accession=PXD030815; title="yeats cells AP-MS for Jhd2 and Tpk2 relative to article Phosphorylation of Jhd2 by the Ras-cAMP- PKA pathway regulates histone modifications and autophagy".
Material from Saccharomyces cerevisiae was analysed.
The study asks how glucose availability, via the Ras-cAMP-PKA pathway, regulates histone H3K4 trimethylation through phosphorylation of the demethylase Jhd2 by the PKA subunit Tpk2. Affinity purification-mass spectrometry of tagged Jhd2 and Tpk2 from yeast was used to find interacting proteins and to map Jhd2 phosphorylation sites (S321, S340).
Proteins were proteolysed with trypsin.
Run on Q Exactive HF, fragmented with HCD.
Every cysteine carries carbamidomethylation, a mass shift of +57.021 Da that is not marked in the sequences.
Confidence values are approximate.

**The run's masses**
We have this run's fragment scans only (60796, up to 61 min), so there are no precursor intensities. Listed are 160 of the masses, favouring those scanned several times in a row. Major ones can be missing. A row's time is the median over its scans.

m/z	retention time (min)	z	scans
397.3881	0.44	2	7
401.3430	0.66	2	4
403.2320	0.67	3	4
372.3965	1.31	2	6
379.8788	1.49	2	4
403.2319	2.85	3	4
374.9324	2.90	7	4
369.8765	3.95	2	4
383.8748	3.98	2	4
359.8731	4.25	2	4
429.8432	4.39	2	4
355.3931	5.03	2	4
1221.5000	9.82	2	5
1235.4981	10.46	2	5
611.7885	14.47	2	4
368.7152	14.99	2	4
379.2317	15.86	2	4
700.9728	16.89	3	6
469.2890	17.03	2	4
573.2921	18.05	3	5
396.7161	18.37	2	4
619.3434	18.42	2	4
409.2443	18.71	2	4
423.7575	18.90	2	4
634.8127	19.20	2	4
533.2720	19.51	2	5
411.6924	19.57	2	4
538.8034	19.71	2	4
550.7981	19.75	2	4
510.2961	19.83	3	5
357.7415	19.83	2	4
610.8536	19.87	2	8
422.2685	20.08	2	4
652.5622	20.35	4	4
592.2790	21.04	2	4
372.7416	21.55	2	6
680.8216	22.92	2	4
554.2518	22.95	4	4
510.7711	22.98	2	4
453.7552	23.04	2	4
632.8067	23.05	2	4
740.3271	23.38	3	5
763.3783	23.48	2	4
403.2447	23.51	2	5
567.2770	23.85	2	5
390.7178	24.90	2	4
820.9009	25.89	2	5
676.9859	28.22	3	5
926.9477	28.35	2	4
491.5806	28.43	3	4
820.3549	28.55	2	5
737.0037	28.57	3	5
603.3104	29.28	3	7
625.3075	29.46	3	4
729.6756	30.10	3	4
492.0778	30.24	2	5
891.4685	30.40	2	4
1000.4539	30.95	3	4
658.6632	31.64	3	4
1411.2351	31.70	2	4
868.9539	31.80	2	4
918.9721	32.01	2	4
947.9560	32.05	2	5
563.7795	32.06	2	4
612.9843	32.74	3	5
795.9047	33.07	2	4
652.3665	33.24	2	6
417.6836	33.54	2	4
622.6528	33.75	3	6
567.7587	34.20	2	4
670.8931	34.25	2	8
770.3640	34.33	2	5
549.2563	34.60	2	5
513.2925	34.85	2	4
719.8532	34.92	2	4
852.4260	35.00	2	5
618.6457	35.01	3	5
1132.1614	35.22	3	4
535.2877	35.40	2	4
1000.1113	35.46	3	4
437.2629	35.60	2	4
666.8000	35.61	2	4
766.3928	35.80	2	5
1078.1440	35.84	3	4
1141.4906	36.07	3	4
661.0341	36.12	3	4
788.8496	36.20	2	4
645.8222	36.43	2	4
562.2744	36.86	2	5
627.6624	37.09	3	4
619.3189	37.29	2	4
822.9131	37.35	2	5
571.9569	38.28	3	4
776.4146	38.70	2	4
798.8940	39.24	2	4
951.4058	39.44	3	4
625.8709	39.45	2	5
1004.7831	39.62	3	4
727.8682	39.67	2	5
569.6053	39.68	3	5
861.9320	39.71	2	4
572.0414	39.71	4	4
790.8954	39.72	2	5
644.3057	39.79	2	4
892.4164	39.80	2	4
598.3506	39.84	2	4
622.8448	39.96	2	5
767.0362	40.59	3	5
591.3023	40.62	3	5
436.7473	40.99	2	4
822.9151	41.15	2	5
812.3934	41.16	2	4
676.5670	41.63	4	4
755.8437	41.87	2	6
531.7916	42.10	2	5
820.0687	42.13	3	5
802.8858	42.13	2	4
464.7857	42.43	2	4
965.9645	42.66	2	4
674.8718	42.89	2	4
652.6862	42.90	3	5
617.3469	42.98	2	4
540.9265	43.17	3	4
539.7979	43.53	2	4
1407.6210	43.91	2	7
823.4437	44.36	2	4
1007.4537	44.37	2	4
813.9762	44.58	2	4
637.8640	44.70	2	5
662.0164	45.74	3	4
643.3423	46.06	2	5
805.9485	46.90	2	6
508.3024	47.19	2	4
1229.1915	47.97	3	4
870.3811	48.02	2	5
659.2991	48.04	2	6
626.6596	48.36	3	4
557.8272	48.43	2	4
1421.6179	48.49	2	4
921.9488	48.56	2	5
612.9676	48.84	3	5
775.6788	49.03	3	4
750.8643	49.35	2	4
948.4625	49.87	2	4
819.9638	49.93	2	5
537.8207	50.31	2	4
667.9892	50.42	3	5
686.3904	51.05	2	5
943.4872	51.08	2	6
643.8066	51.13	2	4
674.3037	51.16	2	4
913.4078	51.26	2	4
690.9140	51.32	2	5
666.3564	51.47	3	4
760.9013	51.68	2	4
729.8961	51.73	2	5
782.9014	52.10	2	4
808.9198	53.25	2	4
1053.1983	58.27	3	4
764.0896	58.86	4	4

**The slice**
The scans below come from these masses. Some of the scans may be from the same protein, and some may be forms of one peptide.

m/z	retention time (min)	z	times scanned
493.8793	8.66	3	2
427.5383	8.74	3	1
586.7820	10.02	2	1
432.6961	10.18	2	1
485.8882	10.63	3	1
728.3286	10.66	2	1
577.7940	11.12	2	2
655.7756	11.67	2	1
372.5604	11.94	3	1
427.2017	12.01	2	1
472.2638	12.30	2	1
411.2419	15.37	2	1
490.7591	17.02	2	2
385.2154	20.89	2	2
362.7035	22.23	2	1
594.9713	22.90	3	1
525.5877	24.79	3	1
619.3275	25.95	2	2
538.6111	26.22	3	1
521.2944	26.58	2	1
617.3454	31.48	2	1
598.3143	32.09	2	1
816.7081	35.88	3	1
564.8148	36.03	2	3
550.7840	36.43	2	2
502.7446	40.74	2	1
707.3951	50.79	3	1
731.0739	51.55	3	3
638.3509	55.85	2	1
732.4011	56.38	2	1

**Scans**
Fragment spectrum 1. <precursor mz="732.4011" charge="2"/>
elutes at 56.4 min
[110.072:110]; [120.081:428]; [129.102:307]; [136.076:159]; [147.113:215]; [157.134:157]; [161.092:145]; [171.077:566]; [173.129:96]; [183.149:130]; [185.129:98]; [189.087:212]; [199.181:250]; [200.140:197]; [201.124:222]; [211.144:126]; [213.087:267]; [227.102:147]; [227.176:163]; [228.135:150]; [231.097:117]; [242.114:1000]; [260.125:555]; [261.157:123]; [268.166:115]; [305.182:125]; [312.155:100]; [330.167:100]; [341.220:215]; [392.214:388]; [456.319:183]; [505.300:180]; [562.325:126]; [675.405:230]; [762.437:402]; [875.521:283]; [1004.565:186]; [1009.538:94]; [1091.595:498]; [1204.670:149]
Rank 1: TSALSELSGLISSAK, 0.99
Source protein: Cytochrome b-c1 complex subunit 2, mitochondrial (QCR2, P07257)
Marked peaks:
* 147.113 = y1 +K
* 305.182 = y3 +SA
* 392.214 = y4 +S
* 505.300 = y5 +I
* 675.405 = y7 +GL
* 762.437 = y8 +S
* 875.521 = y9 +L
* 1004.565 = y10 +E
* 1091.595 = y11 +S
* 1204.670 = y12 +L
* 189.087 = b2 +TS
* 260.125 = b3 +A
* 129.102 = y1-H2O
* 200.140 = y2-H2O
* 201.124 = y2-NH3
* 171.077 = b2-H2O
* 242.114 = b3-H2O
* 161.092 = a2
* 157.134 = internal-AL-CO
* 185.129 = internal-AL
* 199.181 = internal-LI-CO
* 227.176 = internal-LI
* 312.155 = internal-LSE-H2O
* 330.167 = internal-LSE

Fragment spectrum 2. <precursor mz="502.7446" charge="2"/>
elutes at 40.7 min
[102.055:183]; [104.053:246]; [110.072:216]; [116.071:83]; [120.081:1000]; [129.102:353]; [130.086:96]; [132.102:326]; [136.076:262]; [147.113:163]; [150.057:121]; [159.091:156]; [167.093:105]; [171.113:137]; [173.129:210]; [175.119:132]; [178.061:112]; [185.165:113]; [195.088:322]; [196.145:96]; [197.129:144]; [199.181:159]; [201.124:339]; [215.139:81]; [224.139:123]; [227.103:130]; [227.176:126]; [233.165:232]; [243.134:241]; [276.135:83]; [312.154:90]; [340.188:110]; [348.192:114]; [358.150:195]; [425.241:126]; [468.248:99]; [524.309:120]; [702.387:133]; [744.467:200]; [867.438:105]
Rank 1: unknown

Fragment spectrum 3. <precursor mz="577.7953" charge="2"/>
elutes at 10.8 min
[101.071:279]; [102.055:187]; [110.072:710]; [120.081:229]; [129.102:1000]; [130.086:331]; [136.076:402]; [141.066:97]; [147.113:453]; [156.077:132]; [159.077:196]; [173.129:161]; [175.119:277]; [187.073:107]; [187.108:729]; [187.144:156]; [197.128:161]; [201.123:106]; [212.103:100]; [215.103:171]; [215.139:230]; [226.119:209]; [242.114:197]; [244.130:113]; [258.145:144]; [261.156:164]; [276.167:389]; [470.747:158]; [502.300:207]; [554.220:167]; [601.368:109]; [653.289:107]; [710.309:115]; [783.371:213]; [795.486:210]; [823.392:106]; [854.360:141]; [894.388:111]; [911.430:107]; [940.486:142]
Rank 1: DVSDHVGLANK, 0.99
Source protein: Protein DOS2 (DOS2, P54858)
Marked peaks:
* 147.113 = y1 +K
* 261.156 = y2 +N
* 502.300 = y5 +GLA
* 601.368 = y6 +V
* 940.486 = y9 +SDH
* 470.747 = y9^2
* 215.103 = b2 +DV
* 554.220 = b5 +SDH
* 653.289 = b6 +V
* 710.309 = b7 +G
* 823.392 = b8 +L
* 129.102 = y1-H2O
* 130.086 = y1-NH3
* 244.130 = y2-NH3
* 187.108 = a2
* 110.072 = immonium H

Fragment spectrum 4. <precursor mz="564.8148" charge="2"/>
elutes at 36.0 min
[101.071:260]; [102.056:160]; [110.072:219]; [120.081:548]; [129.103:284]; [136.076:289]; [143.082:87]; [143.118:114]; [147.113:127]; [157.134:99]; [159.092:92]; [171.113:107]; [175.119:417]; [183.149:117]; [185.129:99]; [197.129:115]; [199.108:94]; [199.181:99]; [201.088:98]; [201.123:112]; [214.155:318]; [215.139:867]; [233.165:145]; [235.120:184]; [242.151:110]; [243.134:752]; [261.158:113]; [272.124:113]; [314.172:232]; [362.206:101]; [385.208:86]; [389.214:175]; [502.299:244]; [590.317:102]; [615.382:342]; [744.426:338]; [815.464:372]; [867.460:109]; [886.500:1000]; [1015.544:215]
Rank 1: LEAAELLVDR, 0.99
Source protein: Protein transport protein SEC23 (SEC23, P15303)
Marked peaks:
* 175.119 = y1 +R
* 389.214 = y3 +VD
* 502.299 = y4 +L
* 615.382 = y5 +L
* 744.426 = y6 +E
* 815.464 = y7 +A
* 886.500 = y8 +A
* 1015.544 = y9 +E
* 243.134 = b2 +LE
* 314.172 = b3 +A
* 385.208 = b4 +A
* 215.139 = a2
* 143.082 = internal-AA
* 201.088 = internal-EA
* 272.124 = internal-EAA
* 102.056 = immonium E

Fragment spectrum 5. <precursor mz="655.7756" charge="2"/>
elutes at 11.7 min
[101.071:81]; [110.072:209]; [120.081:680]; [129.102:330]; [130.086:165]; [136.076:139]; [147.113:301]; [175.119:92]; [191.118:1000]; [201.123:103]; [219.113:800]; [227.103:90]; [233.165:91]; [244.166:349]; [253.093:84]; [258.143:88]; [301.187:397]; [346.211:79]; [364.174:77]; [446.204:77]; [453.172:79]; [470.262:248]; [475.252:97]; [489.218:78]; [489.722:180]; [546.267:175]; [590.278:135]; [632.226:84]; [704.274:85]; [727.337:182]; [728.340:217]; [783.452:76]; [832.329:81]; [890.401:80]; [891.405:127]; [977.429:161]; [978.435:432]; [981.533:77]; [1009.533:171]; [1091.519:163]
Rank 1: NPSDNYQDMAR, 0.40 or another sequence or form, 0.60
Source protein: Protein transport protein SEC23 (SEC23, P15303), if the peptide is right
Marked peaks:
* 175.119 = y1 +R
* 101.071 = immonium Q
* 136.076 = immonium Y

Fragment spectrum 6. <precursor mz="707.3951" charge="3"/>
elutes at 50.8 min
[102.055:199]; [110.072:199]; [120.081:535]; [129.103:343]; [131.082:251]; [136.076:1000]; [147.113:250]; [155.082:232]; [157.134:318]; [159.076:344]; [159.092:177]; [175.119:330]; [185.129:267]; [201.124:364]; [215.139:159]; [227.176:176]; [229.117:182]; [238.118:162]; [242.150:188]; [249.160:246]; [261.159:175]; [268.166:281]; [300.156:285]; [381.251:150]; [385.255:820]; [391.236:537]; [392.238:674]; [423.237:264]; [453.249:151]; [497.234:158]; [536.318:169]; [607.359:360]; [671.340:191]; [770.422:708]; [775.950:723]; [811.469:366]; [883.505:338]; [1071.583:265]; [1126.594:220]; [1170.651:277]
Rank 1: SGPGTVAPGLIVNSELKDPLR, 0.90
Source protein: Protein transport protein SEC23 (SEC23, P15303)
Marked peaks:
* 175.119 = y1 +R
* 385.255 = y3 +PL
* 1071.583 = y9
* 1170.651 = y10 +V
* 775.950 = y14^2
* 811.469 = y15^2 +A
* 268.166 = internal-VAP
* 381.251 = internal-PGLI
* 102.055 = immonium E

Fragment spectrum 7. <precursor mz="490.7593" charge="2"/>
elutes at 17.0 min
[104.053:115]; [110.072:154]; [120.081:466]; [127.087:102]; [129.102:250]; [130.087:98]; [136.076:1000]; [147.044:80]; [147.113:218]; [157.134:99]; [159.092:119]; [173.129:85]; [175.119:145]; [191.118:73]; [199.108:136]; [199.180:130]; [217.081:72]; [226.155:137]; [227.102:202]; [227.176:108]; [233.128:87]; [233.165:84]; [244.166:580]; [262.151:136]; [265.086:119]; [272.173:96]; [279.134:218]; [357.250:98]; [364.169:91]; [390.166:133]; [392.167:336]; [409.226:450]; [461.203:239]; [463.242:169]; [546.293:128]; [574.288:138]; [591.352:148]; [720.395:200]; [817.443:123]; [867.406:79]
Rank 1: YPEYALPK, 0.99
Source protein: Small ribosomal subunit protein eS26A (RPS26A, P39938) (or a close relative)
Marked peaks:
* 147.113 = y1 +K
* 244.166 = y2 +P
* 357.250 = y3 +L
* 591.352 = y5 +YA
* 720.395 = y6 +E
* 817.443 = y7 +P
* 409.226 = y7^2
* 390.166 = b3 +YPE
* 129.102 = y1-H2O
* 130.087 = y1-NH3
* 226.155 = y2-H2O
* 233.128 = a2
* 199.108 = internal-PE-CO
* 227.102 = internal-PE
* 461.203 = internal-PEYA
* 574.288 = internal-PEYAL
* 136.076 = immonium Y

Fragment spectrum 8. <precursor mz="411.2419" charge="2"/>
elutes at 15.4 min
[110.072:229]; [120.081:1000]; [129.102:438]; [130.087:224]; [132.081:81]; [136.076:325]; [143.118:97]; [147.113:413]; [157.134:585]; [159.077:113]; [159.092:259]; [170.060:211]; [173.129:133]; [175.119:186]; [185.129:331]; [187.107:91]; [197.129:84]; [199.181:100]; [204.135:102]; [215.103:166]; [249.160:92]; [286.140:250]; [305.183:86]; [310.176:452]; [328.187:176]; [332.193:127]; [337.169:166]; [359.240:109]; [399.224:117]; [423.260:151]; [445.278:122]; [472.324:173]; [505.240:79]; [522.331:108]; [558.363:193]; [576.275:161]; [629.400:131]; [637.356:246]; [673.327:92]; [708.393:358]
Rank 1: LADVLYK, 0.99
Source protein: Cytochrome b-c1 complex subunit 2, mitochondrial (QCR2, P07257)
Marked peaks:
* 147.113 = y1 +K
* 310.176 = y2 +Y
* 423.260 = y3 +L
* 522.331 = y4 +V
* 637.356 = y5 +D
* 708.393 = y6 +A
* 185.129 = b2 +LA
* 399.224 = b4 +DV
* 129.102 = y1-H2O
* 130.087 = y1-NH3
* 157.134 = a2
* 286.140 = internal-ADV
* 328.187 = internal-DVL
* 136.076 = immonium Y

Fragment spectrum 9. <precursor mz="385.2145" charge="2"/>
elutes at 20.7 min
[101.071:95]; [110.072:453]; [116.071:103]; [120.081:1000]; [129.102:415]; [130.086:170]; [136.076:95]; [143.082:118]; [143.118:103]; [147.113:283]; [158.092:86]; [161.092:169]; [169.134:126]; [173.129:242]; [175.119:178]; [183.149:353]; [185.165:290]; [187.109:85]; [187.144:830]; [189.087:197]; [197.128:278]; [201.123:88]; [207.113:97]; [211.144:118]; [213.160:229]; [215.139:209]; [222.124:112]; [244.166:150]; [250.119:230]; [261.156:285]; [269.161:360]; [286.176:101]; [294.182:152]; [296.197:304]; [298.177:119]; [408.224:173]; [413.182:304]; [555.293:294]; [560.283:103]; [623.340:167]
Rank 1: TLFFGGK, 0.98
Source protein: Ergosteryl-beta-glucosidase (EGH1, P40566)
Marked peaks:
* 147.113 = y1 +K
* 261.156 = y3 +GG
* 408.224 = y4 +F
* 555.293 = y5 +F
* 215.139 = b2 +TL
* 129.102 = y1-H2O
* 130.086 = y1-NH3
* 187.109 = y2-NH3
* 197.128 = b2-H2O
* 187.144 = a2
* 120.081 = immonium F

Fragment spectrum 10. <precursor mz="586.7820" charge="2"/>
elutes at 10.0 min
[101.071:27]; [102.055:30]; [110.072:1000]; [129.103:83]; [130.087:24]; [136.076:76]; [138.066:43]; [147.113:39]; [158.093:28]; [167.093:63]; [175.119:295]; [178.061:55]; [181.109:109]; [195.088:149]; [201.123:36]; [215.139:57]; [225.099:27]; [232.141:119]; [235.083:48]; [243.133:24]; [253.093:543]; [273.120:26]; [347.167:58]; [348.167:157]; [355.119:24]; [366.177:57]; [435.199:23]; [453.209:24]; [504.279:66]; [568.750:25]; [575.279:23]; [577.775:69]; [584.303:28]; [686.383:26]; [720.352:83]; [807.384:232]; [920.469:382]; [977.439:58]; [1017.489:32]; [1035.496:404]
Rank 1: HDLSSETIDR, 0.99
Source protein: Protein transport protein SEC23 (SEC23, P15303)
Marked peaks:
* 175.119 = y1 +R
* 504.279 = y4 +TID
* 720.352 = y6 +SE
* 807.384 = y7 +S
* 920.469 = y8 +L
* 1035.496 = y9 +D
* 253.093 = b2 +HD
* 366.177 = b3 +L
* 453.209 = b4 +S
* 158.093 = y1-NH3
* 273.120 = y2-NH3
* 1017.489 = y9-H2O
* 235.083 = b2-H2O
* 348.167 = b3-H2O
* 435.199 = b4-H2O
* 225.099 = a2
* 577.775 = p-H2O^2
* 201.123 = internal-LS
* 215.139 = internal-TI
* 102.055 = immonium E
* 110.072 = immonium H

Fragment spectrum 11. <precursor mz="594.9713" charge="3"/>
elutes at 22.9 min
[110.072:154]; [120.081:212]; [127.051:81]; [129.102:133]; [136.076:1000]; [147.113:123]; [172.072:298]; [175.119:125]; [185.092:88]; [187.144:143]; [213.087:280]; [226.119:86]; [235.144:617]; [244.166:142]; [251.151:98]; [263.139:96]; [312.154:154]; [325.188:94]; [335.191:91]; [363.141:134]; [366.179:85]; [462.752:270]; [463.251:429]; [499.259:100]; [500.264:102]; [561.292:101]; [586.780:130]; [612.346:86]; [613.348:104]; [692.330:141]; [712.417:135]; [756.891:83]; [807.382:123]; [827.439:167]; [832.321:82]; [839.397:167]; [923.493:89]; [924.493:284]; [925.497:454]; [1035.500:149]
Relative to scan 10, the neutral mass is about 610.34 Da heavier. The peaks in common include that scan's y1, y7 and y9.
Rank 1: GNVVQLHDLSSETIDR, 0.90
Source protein: Protein transport protein SEC23 (SEC23, P15303)
Marked peaks:
* 175.119 = y1 +R
* 807.382 = y7
* 1035.500 = y9 +DL
* 586.780 = y10^2 +H
* 756.891 = y13^2 +VQL
* 172.072 = b2 +GN
* 110.072 = immonium H

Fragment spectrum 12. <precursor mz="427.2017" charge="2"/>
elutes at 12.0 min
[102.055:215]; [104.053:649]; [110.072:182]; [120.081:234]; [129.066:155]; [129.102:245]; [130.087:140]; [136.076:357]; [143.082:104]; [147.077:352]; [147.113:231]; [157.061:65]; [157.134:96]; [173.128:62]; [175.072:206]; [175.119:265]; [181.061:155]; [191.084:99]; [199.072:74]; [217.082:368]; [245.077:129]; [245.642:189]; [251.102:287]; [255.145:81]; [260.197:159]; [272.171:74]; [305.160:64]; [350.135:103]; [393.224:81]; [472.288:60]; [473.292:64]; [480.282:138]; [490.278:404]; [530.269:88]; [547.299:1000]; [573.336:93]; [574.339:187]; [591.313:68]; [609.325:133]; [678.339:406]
Rank 1: DEEGYLK, 0.95
Source protein: Protein transport protein SEC23 (SEC23, P15303)
Marked peaks:
* 147.113 = y1 +K
* 260.197 = y2 +L
* 480.282 = y4 +GY
* 609.325 = y5 +E
* 245.077 = b2 +DE
* 129.102 = y1-H2O
* 130.087 = y1-NH3
* 591.313 = y5-H2O
* 217.082 = a2
* 350.135 = internal-EGY
* 102.055 = immonium E
* 136.076 = immonium Y

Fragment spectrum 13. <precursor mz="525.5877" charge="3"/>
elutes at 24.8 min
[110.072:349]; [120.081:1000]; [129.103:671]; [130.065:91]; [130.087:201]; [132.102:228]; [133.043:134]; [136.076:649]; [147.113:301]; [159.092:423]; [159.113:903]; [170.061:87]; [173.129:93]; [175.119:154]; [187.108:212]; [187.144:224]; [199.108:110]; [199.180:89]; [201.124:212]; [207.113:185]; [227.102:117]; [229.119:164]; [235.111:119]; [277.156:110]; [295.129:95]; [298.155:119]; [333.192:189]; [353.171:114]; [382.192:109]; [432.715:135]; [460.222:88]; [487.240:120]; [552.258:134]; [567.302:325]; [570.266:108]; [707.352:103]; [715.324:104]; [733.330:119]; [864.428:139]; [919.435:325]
Rank 1: NPEWKPDTCIWK picked at isotope +1, 0.90
Source protein: Ergosteryl-beta-glucosidase (EGH1, P40566)
Marked peaks:
* 147.113 = y1 +K
* 333.192 = y2 +W
* 707.352 = y5 +TCI
* 919.435 = y7 +PD
* 460.222 = y7^2
* 487.240 = y11^3
* 129.103 = y1-H2O
* 130.087 = y1-NH3
* 133.043 = immonium C(cam)
* 159.092 = immonium W

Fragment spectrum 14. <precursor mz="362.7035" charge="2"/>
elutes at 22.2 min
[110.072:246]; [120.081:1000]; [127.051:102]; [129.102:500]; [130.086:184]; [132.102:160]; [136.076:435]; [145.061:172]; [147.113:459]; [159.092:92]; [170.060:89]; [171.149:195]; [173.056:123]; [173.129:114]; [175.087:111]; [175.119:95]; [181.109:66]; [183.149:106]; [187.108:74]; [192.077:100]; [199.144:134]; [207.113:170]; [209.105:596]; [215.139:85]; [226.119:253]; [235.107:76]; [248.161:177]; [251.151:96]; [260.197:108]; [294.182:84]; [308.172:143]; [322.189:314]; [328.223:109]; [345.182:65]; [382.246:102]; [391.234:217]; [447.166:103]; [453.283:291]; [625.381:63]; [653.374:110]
Rank 1: DGVAHLL, 0.65 or another sequence or form, 0.35
Source protein: Cytochrome b-c1 complex subunit 2, mitochondrial (QCR2, P07257), if the peptide is right
Marked peaks:
* 132.102 = y1 +L
* 382.246 = y3 +HL
* 453.283 = y4 +A
* 173.056 = b2 +DG
* 145.061 = a2
* 110.072 = immonium H

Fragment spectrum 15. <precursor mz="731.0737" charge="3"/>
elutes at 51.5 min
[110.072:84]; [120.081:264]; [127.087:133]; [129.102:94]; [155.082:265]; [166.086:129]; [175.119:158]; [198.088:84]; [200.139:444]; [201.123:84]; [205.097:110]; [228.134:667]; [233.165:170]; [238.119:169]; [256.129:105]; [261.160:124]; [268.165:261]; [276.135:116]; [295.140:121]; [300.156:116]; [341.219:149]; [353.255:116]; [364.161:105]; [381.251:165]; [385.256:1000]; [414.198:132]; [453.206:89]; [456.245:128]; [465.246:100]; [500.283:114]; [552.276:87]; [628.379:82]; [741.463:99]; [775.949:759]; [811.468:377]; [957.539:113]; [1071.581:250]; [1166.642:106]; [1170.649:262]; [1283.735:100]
Against scan 6, the neutral mass is about 71.04 Da heavier. Shared peaks include scan 6's y1, y3, y9, y10, y14^2 and y15^2.
Rank 1: ASGPGTVAPGLIVNSELKDPLR, 0.99
Source protein: Protein transport protein SEC23 (SEC23, P15303)
Marked peaks:
* 175.119 = y1 +R
* 385.256 = y3 +PL
* 500.283 = y4 +D
* 628.379 = y5 +K
* 741.463 = y6 +L
* 957.539 = y8 +SE
* 1071.581 = y9 +N
* 1170.649 = y10 +V
* 1283.735 = y11 +I
* 775.949 = y14^2 +PGL
* 811.468 = y15^2 +A
* 198.088 = b3-H2O
* 295.140 = b4-H2O
* 453.206 = b6-H2O
* 552.276 = b7-H2O
* 127.087 = internal-GP-CO
* 155.082 = internal-GP
* 201.123 = internal-TV
* 238.119 = internal-PGT-H2O
* 256.129 = internal-PGT
* 268.165 = internal-VAP
* 381.251 = internal-PGLI

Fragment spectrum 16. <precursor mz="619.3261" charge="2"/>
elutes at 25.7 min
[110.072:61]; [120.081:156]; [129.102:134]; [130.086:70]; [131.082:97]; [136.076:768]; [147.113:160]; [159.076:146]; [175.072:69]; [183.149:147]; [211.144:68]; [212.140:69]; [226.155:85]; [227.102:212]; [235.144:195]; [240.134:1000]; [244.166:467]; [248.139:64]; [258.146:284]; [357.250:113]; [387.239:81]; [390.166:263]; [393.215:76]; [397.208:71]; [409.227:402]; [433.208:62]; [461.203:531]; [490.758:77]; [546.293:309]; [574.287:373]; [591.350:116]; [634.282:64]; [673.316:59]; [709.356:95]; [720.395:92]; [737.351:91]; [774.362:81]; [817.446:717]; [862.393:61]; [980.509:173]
Compared with scan 7, this peptide measures about 257.13 Da heavier. Recurring here: scan 7's y1, y2, y3, y5, y6, y7 and y7^2.
Rank 1: ASVYPEYALPK, 0.99
Source protein: Small ribosomal subunit protein eS26A (RPS26A, P39938) (or a close relative)
Marked peaks:
* 147.113 = y1 +K
* 244.166 = y2 +P
* 357.250 = y3 +L
* 591.350 = y5 +YA
* 720.395 = y6 +E
* 817.446 = y7 +P
* 409.227 = y7^2
* 980.509 = y8 +Y
* 490.758 = y8^2
* 159.076 = b2 +AS
* 258.146 = b3 +V
* 129.102 = y1-H2O
* 130.086 = y1-NH3
* 226.155 = y2-H2O
* 240.134 = b3-H2O
* 131.082 = a2
* 183.149 = internal-LP-CO
* 211.144 = internal-LP
* 227.102 = internal-PE
* 390.166 = internal-YPE
* 461.203 = internal-PEYA
* 574.287 = internal-PEYAL
* 136.076 = immonium Y

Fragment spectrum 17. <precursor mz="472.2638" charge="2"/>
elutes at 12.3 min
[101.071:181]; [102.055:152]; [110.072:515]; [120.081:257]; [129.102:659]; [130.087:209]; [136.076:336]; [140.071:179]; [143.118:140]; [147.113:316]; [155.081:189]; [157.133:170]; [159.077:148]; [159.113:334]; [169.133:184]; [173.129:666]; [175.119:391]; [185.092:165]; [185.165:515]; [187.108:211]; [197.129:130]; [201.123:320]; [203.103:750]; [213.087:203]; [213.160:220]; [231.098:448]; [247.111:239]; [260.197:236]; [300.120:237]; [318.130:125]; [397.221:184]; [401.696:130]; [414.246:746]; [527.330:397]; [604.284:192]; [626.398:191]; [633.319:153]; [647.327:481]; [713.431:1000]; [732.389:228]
Rank 1: TESVLPAAR, 0.99
Source protein: Cytochrome b-c1 complex subunit 2, mitochondrial (QCR2, P07257)
Marked peaks:
* 175.119 = y1 +R
* 414.246 = y4 +PAA
* 527.330 = y5 +L
* 626.398 = y6 +V
* 713.431 = y7 +S
* 231.098 = b2 +TE
* 318.130 = b3 +S
* 397.221 = y4-NH3
* 213.087 = b2-H2O
* 300.120 = b3-H2O
* 203.103 = a2
* 102.055 = immonium E

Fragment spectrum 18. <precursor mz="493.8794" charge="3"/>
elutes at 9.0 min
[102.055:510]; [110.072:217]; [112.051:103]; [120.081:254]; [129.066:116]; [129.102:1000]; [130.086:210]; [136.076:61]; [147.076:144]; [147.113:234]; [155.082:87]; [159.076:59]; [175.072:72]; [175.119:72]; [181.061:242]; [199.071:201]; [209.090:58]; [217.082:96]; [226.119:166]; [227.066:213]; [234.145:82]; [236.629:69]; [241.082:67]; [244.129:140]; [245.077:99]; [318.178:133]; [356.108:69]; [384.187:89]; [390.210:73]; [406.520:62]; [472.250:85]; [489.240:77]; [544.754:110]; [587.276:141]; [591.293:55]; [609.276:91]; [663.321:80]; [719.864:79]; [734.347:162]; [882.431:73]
Rank 1: EDEEDKVDAMGNK, 0.40 or another sequence or form, 0.60
Marked peaks:
* 147.113 = y1 +K
* 318.178 = y3 +GN
* 734.347 = y7
* 489.240 = y9^2 +DK
* 245.077 = b2 +ED
* 129.102 = y1-H2O
* 130.086 = y1-NH3
* 244.129 = y2-NH3
* 544.754 = y10-H2O^2
* 609.276 = y11-H2O^2
* 227.066 = b2-H2O
* 356.108 = b3-H2O
* 102.055 = a1
* 217.082 = a2

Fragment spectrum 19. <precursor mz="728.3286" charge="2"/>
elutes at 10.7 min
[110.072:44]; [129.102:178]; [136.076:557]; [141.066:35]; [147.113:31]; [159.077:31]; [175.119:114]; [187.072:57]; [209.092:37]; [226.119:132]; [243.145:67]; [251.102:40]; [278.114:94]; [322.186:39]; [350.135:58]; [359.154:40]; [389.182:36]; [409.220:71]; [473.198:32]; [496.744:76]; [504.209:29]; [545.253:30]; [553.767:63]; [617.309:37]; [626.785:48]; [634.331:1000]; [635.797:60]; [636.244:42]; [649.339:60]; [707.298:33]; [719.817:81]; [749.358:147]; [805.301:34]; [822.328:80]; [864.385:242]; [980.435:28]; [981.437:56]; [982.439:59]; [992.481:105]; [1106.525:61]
Rank 1: ADYNKDDPQSFR, 0.99
Source protein: Protein transport protein SEC23 (SEC23, P15303)
Marked peaks:
* 175.119 = y1 +R
* 322.186 = y2 +F
* 409.220 = y3 +S
* 634.331 = y5 +PQ
* 749.358 = y6 +D
* 864.385 = y7 +D
* 992.481 = y8 +K
* 496.744 = y8^2
* 1106.525 = y9 +N
* 553.767 = y9^2
* 187.072 = b2 +AD
* 350.135 = b3 +Y
* 707.298 = b6 +NKD
* 822.328 = b7 +D
* 617.309 = y5-NH3
* 545.253 = y9-NH3^2
* 626.785 = y10-NH3^2
* 805.301 = b7-NH3
* 159.077 = a2
* 719.817 = p-NH3^2
* 226.119 = internal-PQ
* 243.145 = internal-NK
* 278.114 = internal-YN
* 359.154 = internal-KDD
* 473.198 = internal-NKDD
* 136.076 = immonium Y

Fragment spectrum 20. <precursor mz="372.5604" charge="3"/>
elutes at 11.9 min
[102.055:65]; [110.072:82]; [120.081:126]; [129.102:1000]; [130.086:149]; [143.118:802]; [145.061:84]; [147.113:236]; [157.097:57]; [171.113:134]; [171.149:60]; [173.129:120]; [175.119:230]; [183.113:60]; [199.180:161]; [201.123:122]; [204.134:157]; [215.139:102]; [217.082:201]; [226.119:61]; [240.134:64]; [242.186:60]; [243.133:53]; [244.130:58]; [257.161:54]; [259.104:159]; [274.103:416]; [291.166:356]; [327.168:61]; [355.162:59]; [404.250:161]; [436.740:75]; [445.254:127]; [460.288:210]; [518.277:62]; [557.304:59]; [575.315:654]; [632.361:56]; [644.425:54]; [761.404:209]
Rank 1: ILKEEVLSGK, 0.99
Source protein: Anthranilate phosphoribosyltransferase (TRP4, P07285)
Marked peaks:
* 147.113 = y1 +K
* 204.134 = y2 +G
* 291.166 = y3 +S
* 404.250 = y4 +L
* 632.361 = y6 +EV
* 761.404 = y7 +E
* 445.254 = y8^2 +K
* 129.102 = y1-H2O
* 130.086 = y1-NH3
* 436.740 = y8-NH3^2
* 199.180 = a2
* 102.055 = immonium E

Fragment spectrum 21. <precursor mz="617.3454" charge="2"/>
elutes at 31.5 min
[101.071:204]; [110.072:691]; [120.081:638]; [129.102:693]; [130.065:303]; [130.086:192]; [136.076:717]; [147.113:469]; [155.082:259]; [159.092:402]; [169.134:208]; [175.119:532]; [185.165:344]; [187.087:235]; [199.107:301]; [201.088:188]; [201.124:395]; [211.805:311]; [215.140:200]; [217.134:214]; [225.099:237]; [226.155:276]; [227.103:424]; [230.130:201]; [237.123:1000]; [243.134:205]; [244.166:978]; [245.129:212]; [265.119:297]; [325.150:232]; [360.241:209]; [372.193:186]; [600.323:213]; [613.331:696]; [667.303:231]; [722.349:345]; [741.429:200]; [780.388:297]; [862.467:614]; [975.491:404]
Rank 1: HSDLVDLPLPK, 0.99
Source protein: Anthranilate phosphoribosyltransferase (TRP4, P07285)
Marked peaks:
* 147.113 = y1 +K
* 244.166 = y2 +P
* 225.099 = b2 +HS
* 667.303 = b6
* 780.388 = b7 +L
* 129.102 = y1-H2O
* 130.086 = y1-NH3
* 226.155 = y2-H2O
* 325.150 = b6-H2O^2
* 110.072 = immonium H

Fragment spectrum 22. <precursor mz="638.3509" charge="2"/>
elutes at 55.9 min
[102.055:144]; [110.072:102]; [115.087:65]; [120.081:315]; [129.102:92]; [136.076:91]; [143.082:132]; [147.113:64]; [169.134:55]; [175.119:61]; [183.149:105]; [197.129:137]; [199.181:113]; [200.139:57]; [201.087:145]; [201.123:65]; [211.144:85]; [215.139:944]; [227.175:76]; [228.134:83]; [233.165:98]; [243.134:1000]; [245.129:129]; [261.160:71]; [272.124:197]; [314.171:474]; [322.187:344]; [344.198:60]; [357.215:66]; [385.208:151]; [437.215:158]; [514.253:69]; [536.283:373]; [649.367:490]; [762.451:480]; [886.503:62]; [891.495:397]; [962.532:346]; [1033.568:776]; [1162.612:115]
Relative to scan 4, the neutral mass is about 147.07 Da heavier. Recurring here: that scan's b2, b3 and b4. Shifted by that mass: scan 4's y1 to 322.187 (y2 here), y3 to 536.283 (y4 here), y4 to 649.367 (y5 here), y5 to 762.451 (y6 here), y6 to 891.495 (y7 here).
Rank 1: LEAAELLVDRF, 0.99
Source protein: Protein transport protein SEC23 (SEC23, P15303)
Marked peaks:
* 322.187 = y2 +RF
* 437.215 = y3 +D
* 536.283 = y4 +V
* 649.367 = y5 +L
* 762.451 = y6 +L
* 891.495 = y7 +E
* 962.532 = y8 +A
* 1033.568 = y9 +A
* 1162.612 = y10 +E
* 243.134 = b2 +LE
* 314.171 = b3 +A
* 385.208 = b4 +A
* 514.253 = b5 +E
* 215.139 = a2
* 357.215 = a4
* 115.087 = internal-AA-CO
* 143.082 = internal-AA
* 199.181 = internal-LL-CO
* 201.087 = internal-EA
* 227.175 = internal-LL
* 272.124 = internal-EAA
* 102.055 = immonium E
* 120.081 = immonium F

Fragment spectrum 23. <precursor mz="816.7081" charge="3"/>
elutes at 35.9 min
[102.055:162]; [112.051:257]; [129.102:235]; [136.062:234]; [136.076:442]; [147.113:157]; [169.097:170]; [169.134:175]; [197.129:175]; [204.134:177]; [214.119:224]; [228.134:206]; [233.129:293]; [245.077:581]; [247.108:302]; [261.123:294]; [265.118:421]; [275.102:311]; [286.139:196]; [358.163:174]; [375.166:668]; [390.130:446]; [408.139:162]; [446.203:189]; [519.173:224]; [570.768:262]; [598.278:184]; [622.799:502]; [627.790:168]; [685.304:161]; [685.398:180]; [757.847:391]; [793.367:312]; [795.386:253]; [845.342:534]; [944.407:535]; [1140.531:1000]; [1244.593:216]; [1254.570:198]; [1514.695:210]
Rank 1: EYDELNVAPYNPVVCSGPHCK, 0.90
Source protein: Protein transport protein SEC23 (SEC23, P15303)
Marked peaks:
* 147.113 = y1 +K
* 598.278 = y5
* 685.304 = y6 +S
* 845.342 = y7 +C
* 944.407 = y8 +V
* 1140.531 = y10 +PV
* 570.768 = y10^2
* 1254.570 = y11 +N
* 627.790 = y11^2
* 1514.695 = y13 +PY
* 757.847 = y13^2
* 793.367 = y14^2 +A
* 408.139 = b3 +EYD
* 129.102 = y1-H2O
* 275.102 = b2-H2O
* 390.130 = b3-H2O
* 519.173 = b4-H2O
* 102.055 = a1
* 265.118 = a2
* 169.097 = internal-AP
* 169.134 = internal-PV-CO
* 197.129 = internal-PV
* 214.119 = internal-NV
* 228.134 = internal-LN
* 233.129 = internal-PY-CO
* 245.077 = internal-DE
* 261.123 = internal-PY
* 358.163 = internal-DEL
* 375.166 = internal-PYN
* 446.203 = internal-APYN
* 136.076 = immonium Y

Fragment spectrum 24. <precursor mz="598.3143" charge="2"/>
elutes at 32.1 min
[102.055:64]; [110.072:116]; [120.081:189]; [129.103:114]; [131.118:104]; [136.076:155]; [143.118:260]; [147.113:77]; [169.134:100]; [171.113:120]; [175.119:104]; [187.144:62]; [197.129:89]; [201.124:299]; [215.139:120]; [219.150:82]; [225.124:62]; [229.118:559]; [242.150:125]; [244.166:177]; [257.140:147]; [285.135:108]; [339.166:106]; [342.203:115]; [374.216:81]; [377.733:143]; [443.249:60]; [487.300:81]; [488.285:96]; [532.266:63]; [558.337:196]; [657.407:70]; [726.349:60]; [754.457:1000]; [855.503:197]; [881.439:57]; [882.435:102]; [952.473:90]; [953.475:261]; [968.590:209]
Rank 1: unidentified

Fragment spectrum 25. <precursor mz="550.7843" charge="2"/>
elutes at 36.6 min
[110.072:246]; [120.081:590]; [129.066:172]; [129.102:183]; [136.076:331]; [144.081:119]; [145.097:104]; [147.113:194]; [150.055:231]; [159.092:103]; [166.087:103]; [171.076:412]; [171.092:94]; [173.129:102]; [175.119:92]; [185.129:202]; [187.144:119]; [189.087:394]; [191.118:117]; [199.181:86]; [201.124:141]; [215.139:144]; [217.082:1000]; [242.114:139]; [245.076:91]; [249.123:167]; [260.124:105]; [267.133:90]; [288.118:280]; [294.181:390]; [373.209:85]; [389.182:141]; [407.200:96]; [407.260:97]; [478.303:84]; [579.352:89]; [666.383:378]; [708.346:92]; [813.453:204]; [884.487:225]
Rank 1: TDAFSTAIFK, 0.99
Source protein: Protein transport protein SEC23 (SEC23, P15303)
Marked peaks:
* 147.113 = y1 +K
* 294.181 = y2 +F
* 478.303 = y4 +AI
* 579.352 = y5 +T
* 666.383 = y6 +S
* 813.453 = y7 +F
* 884.487 = y8 +A
* 217.082 = b2 +TD
* 288.118 = b3 +A
* 129.102 = y1-H2O
* 189.087 = a2
* 260.124 = a3
* 185.129 = internal-AI
* 373.209 = internal-STAI
* 120.081 = immonium F

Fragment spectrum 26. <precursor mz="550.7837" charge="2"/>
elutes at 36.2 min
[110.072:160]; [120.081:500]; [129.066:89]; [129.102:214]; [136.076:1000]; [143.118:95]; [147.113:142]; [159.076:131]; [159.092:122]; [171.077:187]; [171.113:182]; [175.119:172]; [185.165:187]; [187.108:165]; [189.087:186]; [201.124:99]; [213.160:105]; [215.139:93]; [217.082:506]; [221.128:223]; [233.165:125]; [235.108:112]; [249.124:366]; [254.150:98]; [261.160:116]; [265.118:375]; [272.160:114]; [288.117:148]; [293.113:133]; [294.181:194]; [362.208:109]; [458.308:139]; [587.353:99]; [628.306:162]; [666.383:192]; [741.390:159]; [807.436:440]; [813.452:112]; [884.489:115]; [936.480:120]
Same precursor as scan 25 and at about the same time. The peaks in common include scan 25's b2, b3, y1, y2, y6, y7 and y8.
Rank 1: TDAFSTAIFK, 0.99
Source protein: Protein transport protein SEC23 (SEC23, P15303)
Marked peaks:
* 147.113 = y1 +K
* 294.181 = y2 +F
* 666.383 = y6
* 813.452 = y7 +F
* 884.489 = y8 +A
* 217.082 = b2 +TD
* 288.117 = b3 +A
* 129.102 = y1-H2O
* 189.087 = a2
* 120.081 = immonium F

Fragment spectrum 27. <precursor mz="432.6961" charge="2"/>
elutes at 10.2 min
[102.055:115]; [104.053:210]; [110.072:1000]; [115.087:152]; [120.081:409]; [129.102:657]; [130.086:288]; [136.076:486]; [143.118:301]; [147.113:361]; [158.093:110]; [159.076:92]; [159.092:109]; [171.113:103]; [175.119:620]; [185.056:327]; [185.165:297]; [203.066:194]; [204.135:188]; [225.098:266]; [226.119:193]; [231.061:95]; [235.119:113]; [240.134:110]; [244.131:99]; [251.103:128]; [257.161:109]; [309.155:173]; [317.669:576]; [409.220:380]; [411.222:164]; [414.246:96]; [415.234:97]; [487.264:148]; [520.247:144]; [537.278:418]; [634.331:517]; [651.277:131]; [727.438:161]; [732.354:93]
Compared with scan 19, this peptide measures about 591.27 Da lighter. The peaks in common include scan 19's y1, y3 and y5. Shifted by that mass: scan 19's b7 to 231.061 (b2 here).
Rank 1: DDPQSFR, 0.90
Source protein: Protein transport protein SEC23 (SEC23, P15303)
Marked peaks:
* 175.119 = y1 +R
* 409.220 = y3 +SF
* 537.278 = y4 +Q
* 634.331 = y5 +P
* 317.669 = y5^2
* 231.061 = b2 +DD
* 158.093 = y1-NH3
* 520.247 = y4-NH3
* 309.155 = y5-NH3^2
* 203.066 = a2
* 120.081 = immonium F

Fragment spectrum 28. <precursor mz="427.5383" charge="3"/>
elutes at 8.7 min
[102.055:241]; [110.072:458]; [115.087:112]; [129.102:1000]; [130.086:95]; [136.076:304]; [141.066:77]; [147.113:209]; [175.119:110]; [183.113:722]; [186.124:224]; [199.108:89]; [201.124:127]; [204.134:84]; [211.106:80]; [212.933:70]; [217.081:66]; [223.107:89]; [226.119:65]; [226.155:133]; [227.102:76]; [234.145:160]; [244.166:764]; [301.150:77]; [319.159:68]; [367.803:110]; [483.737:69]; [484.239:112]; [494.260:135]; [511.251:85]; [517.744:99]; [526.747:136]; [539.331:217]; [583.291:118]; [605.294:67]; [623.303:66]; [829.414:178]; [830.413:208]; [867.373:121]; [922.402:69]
Rank 1: EVGKDEESYPK, 0.99
Source protein: Ergosteryl-beta-glucosidase (EGH1, P40566)
Marked peaks:
* 147.113 = y1 +K
* 244.166 = y2 +P
* 494.260 = y4 +SY
* 623.303 = y5 +E
* 867.373 = y7 +DE
* 526.747 = y9^2 +GK
* 129.102 = y1-H2O
* 130.086 = y1-NH3
* 226.155 = y2-H2O
* 605.294 = y5-H2O
* 517.744 = y9-H2O^2
* 211.106 = b2-H2O
* 199.108 = b4-NH3^2
* 511.251 = b5-H2O
* 102.055 = a1
* 201.124 = a2
* 301.150 = internal-GKD
* 136.076 = immonium Y

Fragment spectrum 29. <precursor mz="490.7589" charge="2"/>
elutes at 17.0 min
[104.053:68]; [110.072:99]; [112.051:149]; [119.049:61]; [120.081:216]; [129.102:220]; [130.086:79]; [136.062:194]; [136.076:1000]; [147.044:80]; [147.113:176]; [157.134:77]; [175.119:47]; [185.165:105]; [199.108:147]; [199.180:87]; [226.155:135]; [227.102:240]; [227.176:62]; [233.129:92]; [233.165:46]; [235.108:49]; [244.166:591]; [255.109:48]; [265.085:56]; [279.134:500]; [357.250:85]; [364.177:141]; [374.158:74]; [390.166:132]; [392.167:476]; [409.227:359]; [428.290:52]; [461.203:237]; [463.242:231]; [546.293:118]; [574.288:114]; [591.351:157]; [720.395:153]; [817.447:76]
The same precursor as scan 7 and at about the same time. Shared peaks include scan 7's b3, y1, y2, y3, y5, y6, y7 and y7^2.
Rank 1: YPEYALPK, 0.99
Source protein: Small ribosomal subunit protein eS26A (RPS26A, P39938) (or a close relative)
Marked peaks:
* 147.113 = y1 +K
* 244.166 = y2 +P
* 357.250 = y3 +L
* 428.290 = y4 +A
* 591.351 = y5 +Y
* 720.395 = y6 +E
* 817.447 = y7 +P
* 409.227 = y7^2
* 390.166 = b3 +YPE
* 129.102 = y1-H2O
* 130.086 = y1-NH3
* 226.155 = y2-H2O
* 233.129 = a2
* 199.108 = internal-PE-CO
* 227.102 = internal-PE
* 235.108 = internal-YA
* 461.203 = internal-PEYA
* 574.288 = internal-PEYAL
* 136.076 = immonium Y

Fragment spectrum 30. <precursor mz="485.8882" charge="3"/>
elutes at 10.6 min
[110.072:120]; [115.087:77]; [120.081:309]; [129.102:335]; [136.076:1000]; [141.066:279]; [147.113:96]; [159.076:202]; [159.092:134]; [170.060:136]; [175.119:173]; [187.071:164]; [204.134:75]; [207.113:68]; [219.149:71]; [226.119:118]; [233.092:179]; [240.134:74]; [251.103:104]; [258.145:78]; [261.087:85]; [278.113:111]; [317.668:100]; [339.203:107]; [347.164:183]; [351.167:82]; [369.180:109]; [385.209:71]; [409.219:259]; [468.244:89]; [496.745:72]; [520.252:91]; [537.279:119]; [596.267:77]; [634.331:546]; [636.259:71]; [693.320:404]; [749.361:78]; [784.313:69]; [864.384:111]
Same neutral mass as scan 19, at another charge and at about the same time. The peaks in common include that scan's b2, y1, y3, y5, y6, y7 and y8^2.
Rank 1: ADYNKDDPQSFR, 0.99
Source protein: Protein transport protein SEC23 (SEC23, P15303)
Marked peaks:
* 175.119 = y1 +R
* 409.219 = y3 +SF
* 537.279 = y4 +Q
* 634.331 = y5 +P
* 317.668 = y5^2
* 749.361 = y6 +D
* 864.384 = y7 +D
* 496.745 = y8^2 +K
* 187.071 = b2 +AD
* 520.252 = y4-NH3
* 159.076 = a2
* 226.119 = internal-PQ
* 278.113 = internal-YN
* 120.081 = immonium F
* 136.076 = immonium Y

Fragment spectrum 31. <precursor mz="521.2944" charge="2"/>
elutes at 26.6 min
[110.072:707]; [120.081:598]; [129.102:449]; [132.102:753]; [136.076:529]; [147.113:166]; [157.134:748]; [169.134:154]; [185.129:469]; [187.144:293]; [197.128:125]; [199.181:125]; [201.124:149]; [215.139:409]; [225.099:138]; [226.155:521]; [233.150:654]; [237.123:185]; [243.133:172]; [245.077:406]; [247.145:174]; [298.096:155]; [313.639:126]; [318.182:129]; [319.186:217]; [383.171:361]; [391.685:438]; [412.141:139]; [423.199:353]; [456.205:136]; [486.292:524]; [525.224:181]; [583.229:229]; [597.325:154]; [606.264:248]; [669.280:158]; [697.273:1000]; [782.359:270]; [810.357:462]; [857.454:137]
Rank 1: ALLEEPKLE, 0.45 or another sequence or form, 0.55
Source protein: Protein transport protein SEC23 (SEC23, P15303), if the peptide is right
Marked peaks:
* 486.292 = y4
* 857.454 = y7 +LEE
* 185.129 = b2 +AL
* 243.133 = y2-H2O
* 597.325 = y5-H2O
* 157.134 = a2

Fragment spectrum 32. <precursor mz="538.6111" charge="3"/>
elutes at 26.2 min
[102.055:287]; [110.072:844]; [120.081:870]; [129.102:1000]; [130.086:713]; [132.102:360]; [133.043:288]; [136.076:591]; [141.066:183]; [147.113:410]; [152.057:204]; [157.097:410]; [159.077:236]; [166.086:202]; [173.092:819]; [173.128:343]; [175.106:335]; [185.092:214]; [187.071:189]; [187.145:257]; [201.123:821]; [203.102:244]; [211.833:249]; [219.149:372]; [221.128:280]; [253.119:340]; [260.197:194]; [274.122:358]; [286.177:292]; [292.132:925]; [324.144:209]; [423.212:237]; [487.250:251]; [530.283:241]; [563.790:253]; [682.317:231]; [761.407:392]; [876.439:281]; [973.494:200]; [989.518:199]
Rank 1: TTVWHIDPTSSELK, 0.99
Source protein: Anthranilate phosphoribosyltransferase (TRP4, P07285)
Marked peaks:
* 147.113 = y1 +K
* 260.197 = y2 +L
* 761.407 = y7
* 876.439 = y8 +D
* 989.518 = y9 +I
* 563.790 = y10^2 +H
* 203.102 = b2 +TT
* 129.102 = y1-H2O
* 130.086 = y1-NH3
* 185.092 = b2-H2O
* 175.106 = a2
* 423.212 = internal-VWH
* 102.055 = immonium E
* 110.072 = immonium H

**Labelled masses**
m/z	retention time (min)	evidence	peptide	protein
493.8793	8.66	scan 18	EDEEDKVDAMGNK (only a guess)	-
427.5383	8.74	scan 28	EVGKDEESYPK	EGH1
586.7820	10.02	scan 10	HDLSSETIDR	SEC23
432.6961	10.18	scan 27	DDPQSFR	SEC23
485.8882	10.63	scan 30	ADYNKDDPQSFR	SEC23
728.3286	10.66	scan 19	ADYNKDDPQSFR	SEC23
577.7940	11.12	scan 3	DVSDHVGLANK	DOS2
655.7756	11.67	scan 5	NPSDNYQDMAR (only a guess)	SEC23, if the peptide is right
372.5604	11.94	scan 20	ILKEEVLSGK	TRP4
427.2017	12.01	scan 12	DEEGYLK	SEC23
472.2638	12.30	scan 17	TESVLPAAR	QCR2
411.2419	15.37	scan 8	LADVLYK	QCR2
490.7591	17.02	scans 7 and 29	YPEYALPK	RPS26A (or a close relative)
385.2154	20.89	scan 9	TLFFGGK	EGH1
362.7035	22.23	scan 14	DGVAHLL (uncertain)	QCR2, if the peptide is right
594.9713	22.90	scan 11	GNVVQLHDLSSETIDR	SEC23
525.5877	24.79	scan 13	NPEWKPDTCIWK picked at isotope +1	EGH1
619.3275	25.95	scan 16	ASVYPEYALPK	RPS26A (or a close relative)
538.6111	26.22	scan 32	TTVWHIDPTSSELK	TRP4
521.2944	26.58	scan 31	ALLEEPKLE (only a guess)	SEC23, if the peptide is right
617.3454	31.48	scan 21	HSDLVDLPLPK	TRP4
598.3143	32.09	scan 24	not assigned	-
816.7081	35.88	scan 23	EYDELNVAPYNPVVCSGPHCK	SEC23
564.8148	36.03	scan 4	LEAAELLVDR	SEC23
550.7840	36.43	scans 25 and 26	TDAFSTAIFK	SEC23
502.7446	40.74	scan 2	not assigned	-
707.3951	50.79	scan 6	SGPGTVAPGLIVNSELKDPLR	SEC23
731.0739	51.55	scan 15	ASGPGTVAPGLIVNSELKDPLR	SEC23
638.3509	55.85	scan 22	LEAAELLVDRF	SEC23
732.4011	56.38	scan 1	TSALSELSGLISSAK	QCR2

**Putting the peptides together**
- Scans 1, 8 and 17: 3 peptides of Cytochrome b-c1 complex subunit 2, mitochondrial (QCR2, P07257). These scans cover residues 105-111, 120-128 and 261-275 of its 368 residues. Scan 14 may belong here too.
- Scans 4, 6, 10, 11, 12, 15, 19, 22, 23, 25, 26, 27 and 30: 11 peptides of Protein transport protein SEC23 (SEC23, P15303). These scans cover residues 42-62, 163-178, 288-309, 372-381, 391-397, 564-575 and 696-706 of its 768 residues. Scans 5 and 31 may belong here too.
- Scans 7, 16 and 29: 2 peptides of Small ribosomal subunit protein eS26A (RPS26A, P39938). These scans cover residues 56-66 of its 119 residues. Each could also come from a close relative.
- Scans 9, 13 and 28: 3 peptides of Ergosteryl-beta-glucosidase (EGH1, P40566). These scans cover residues 179-189, 206-212 and 351-362 of its 764 residues.
- Scans 20, 21 and 32: 3 peptides of Anthranilate phosphoribosyltransferase (TRP4, P07285). These scans cover residues 82-92, 266-279 and 311-320 of its 380 residues.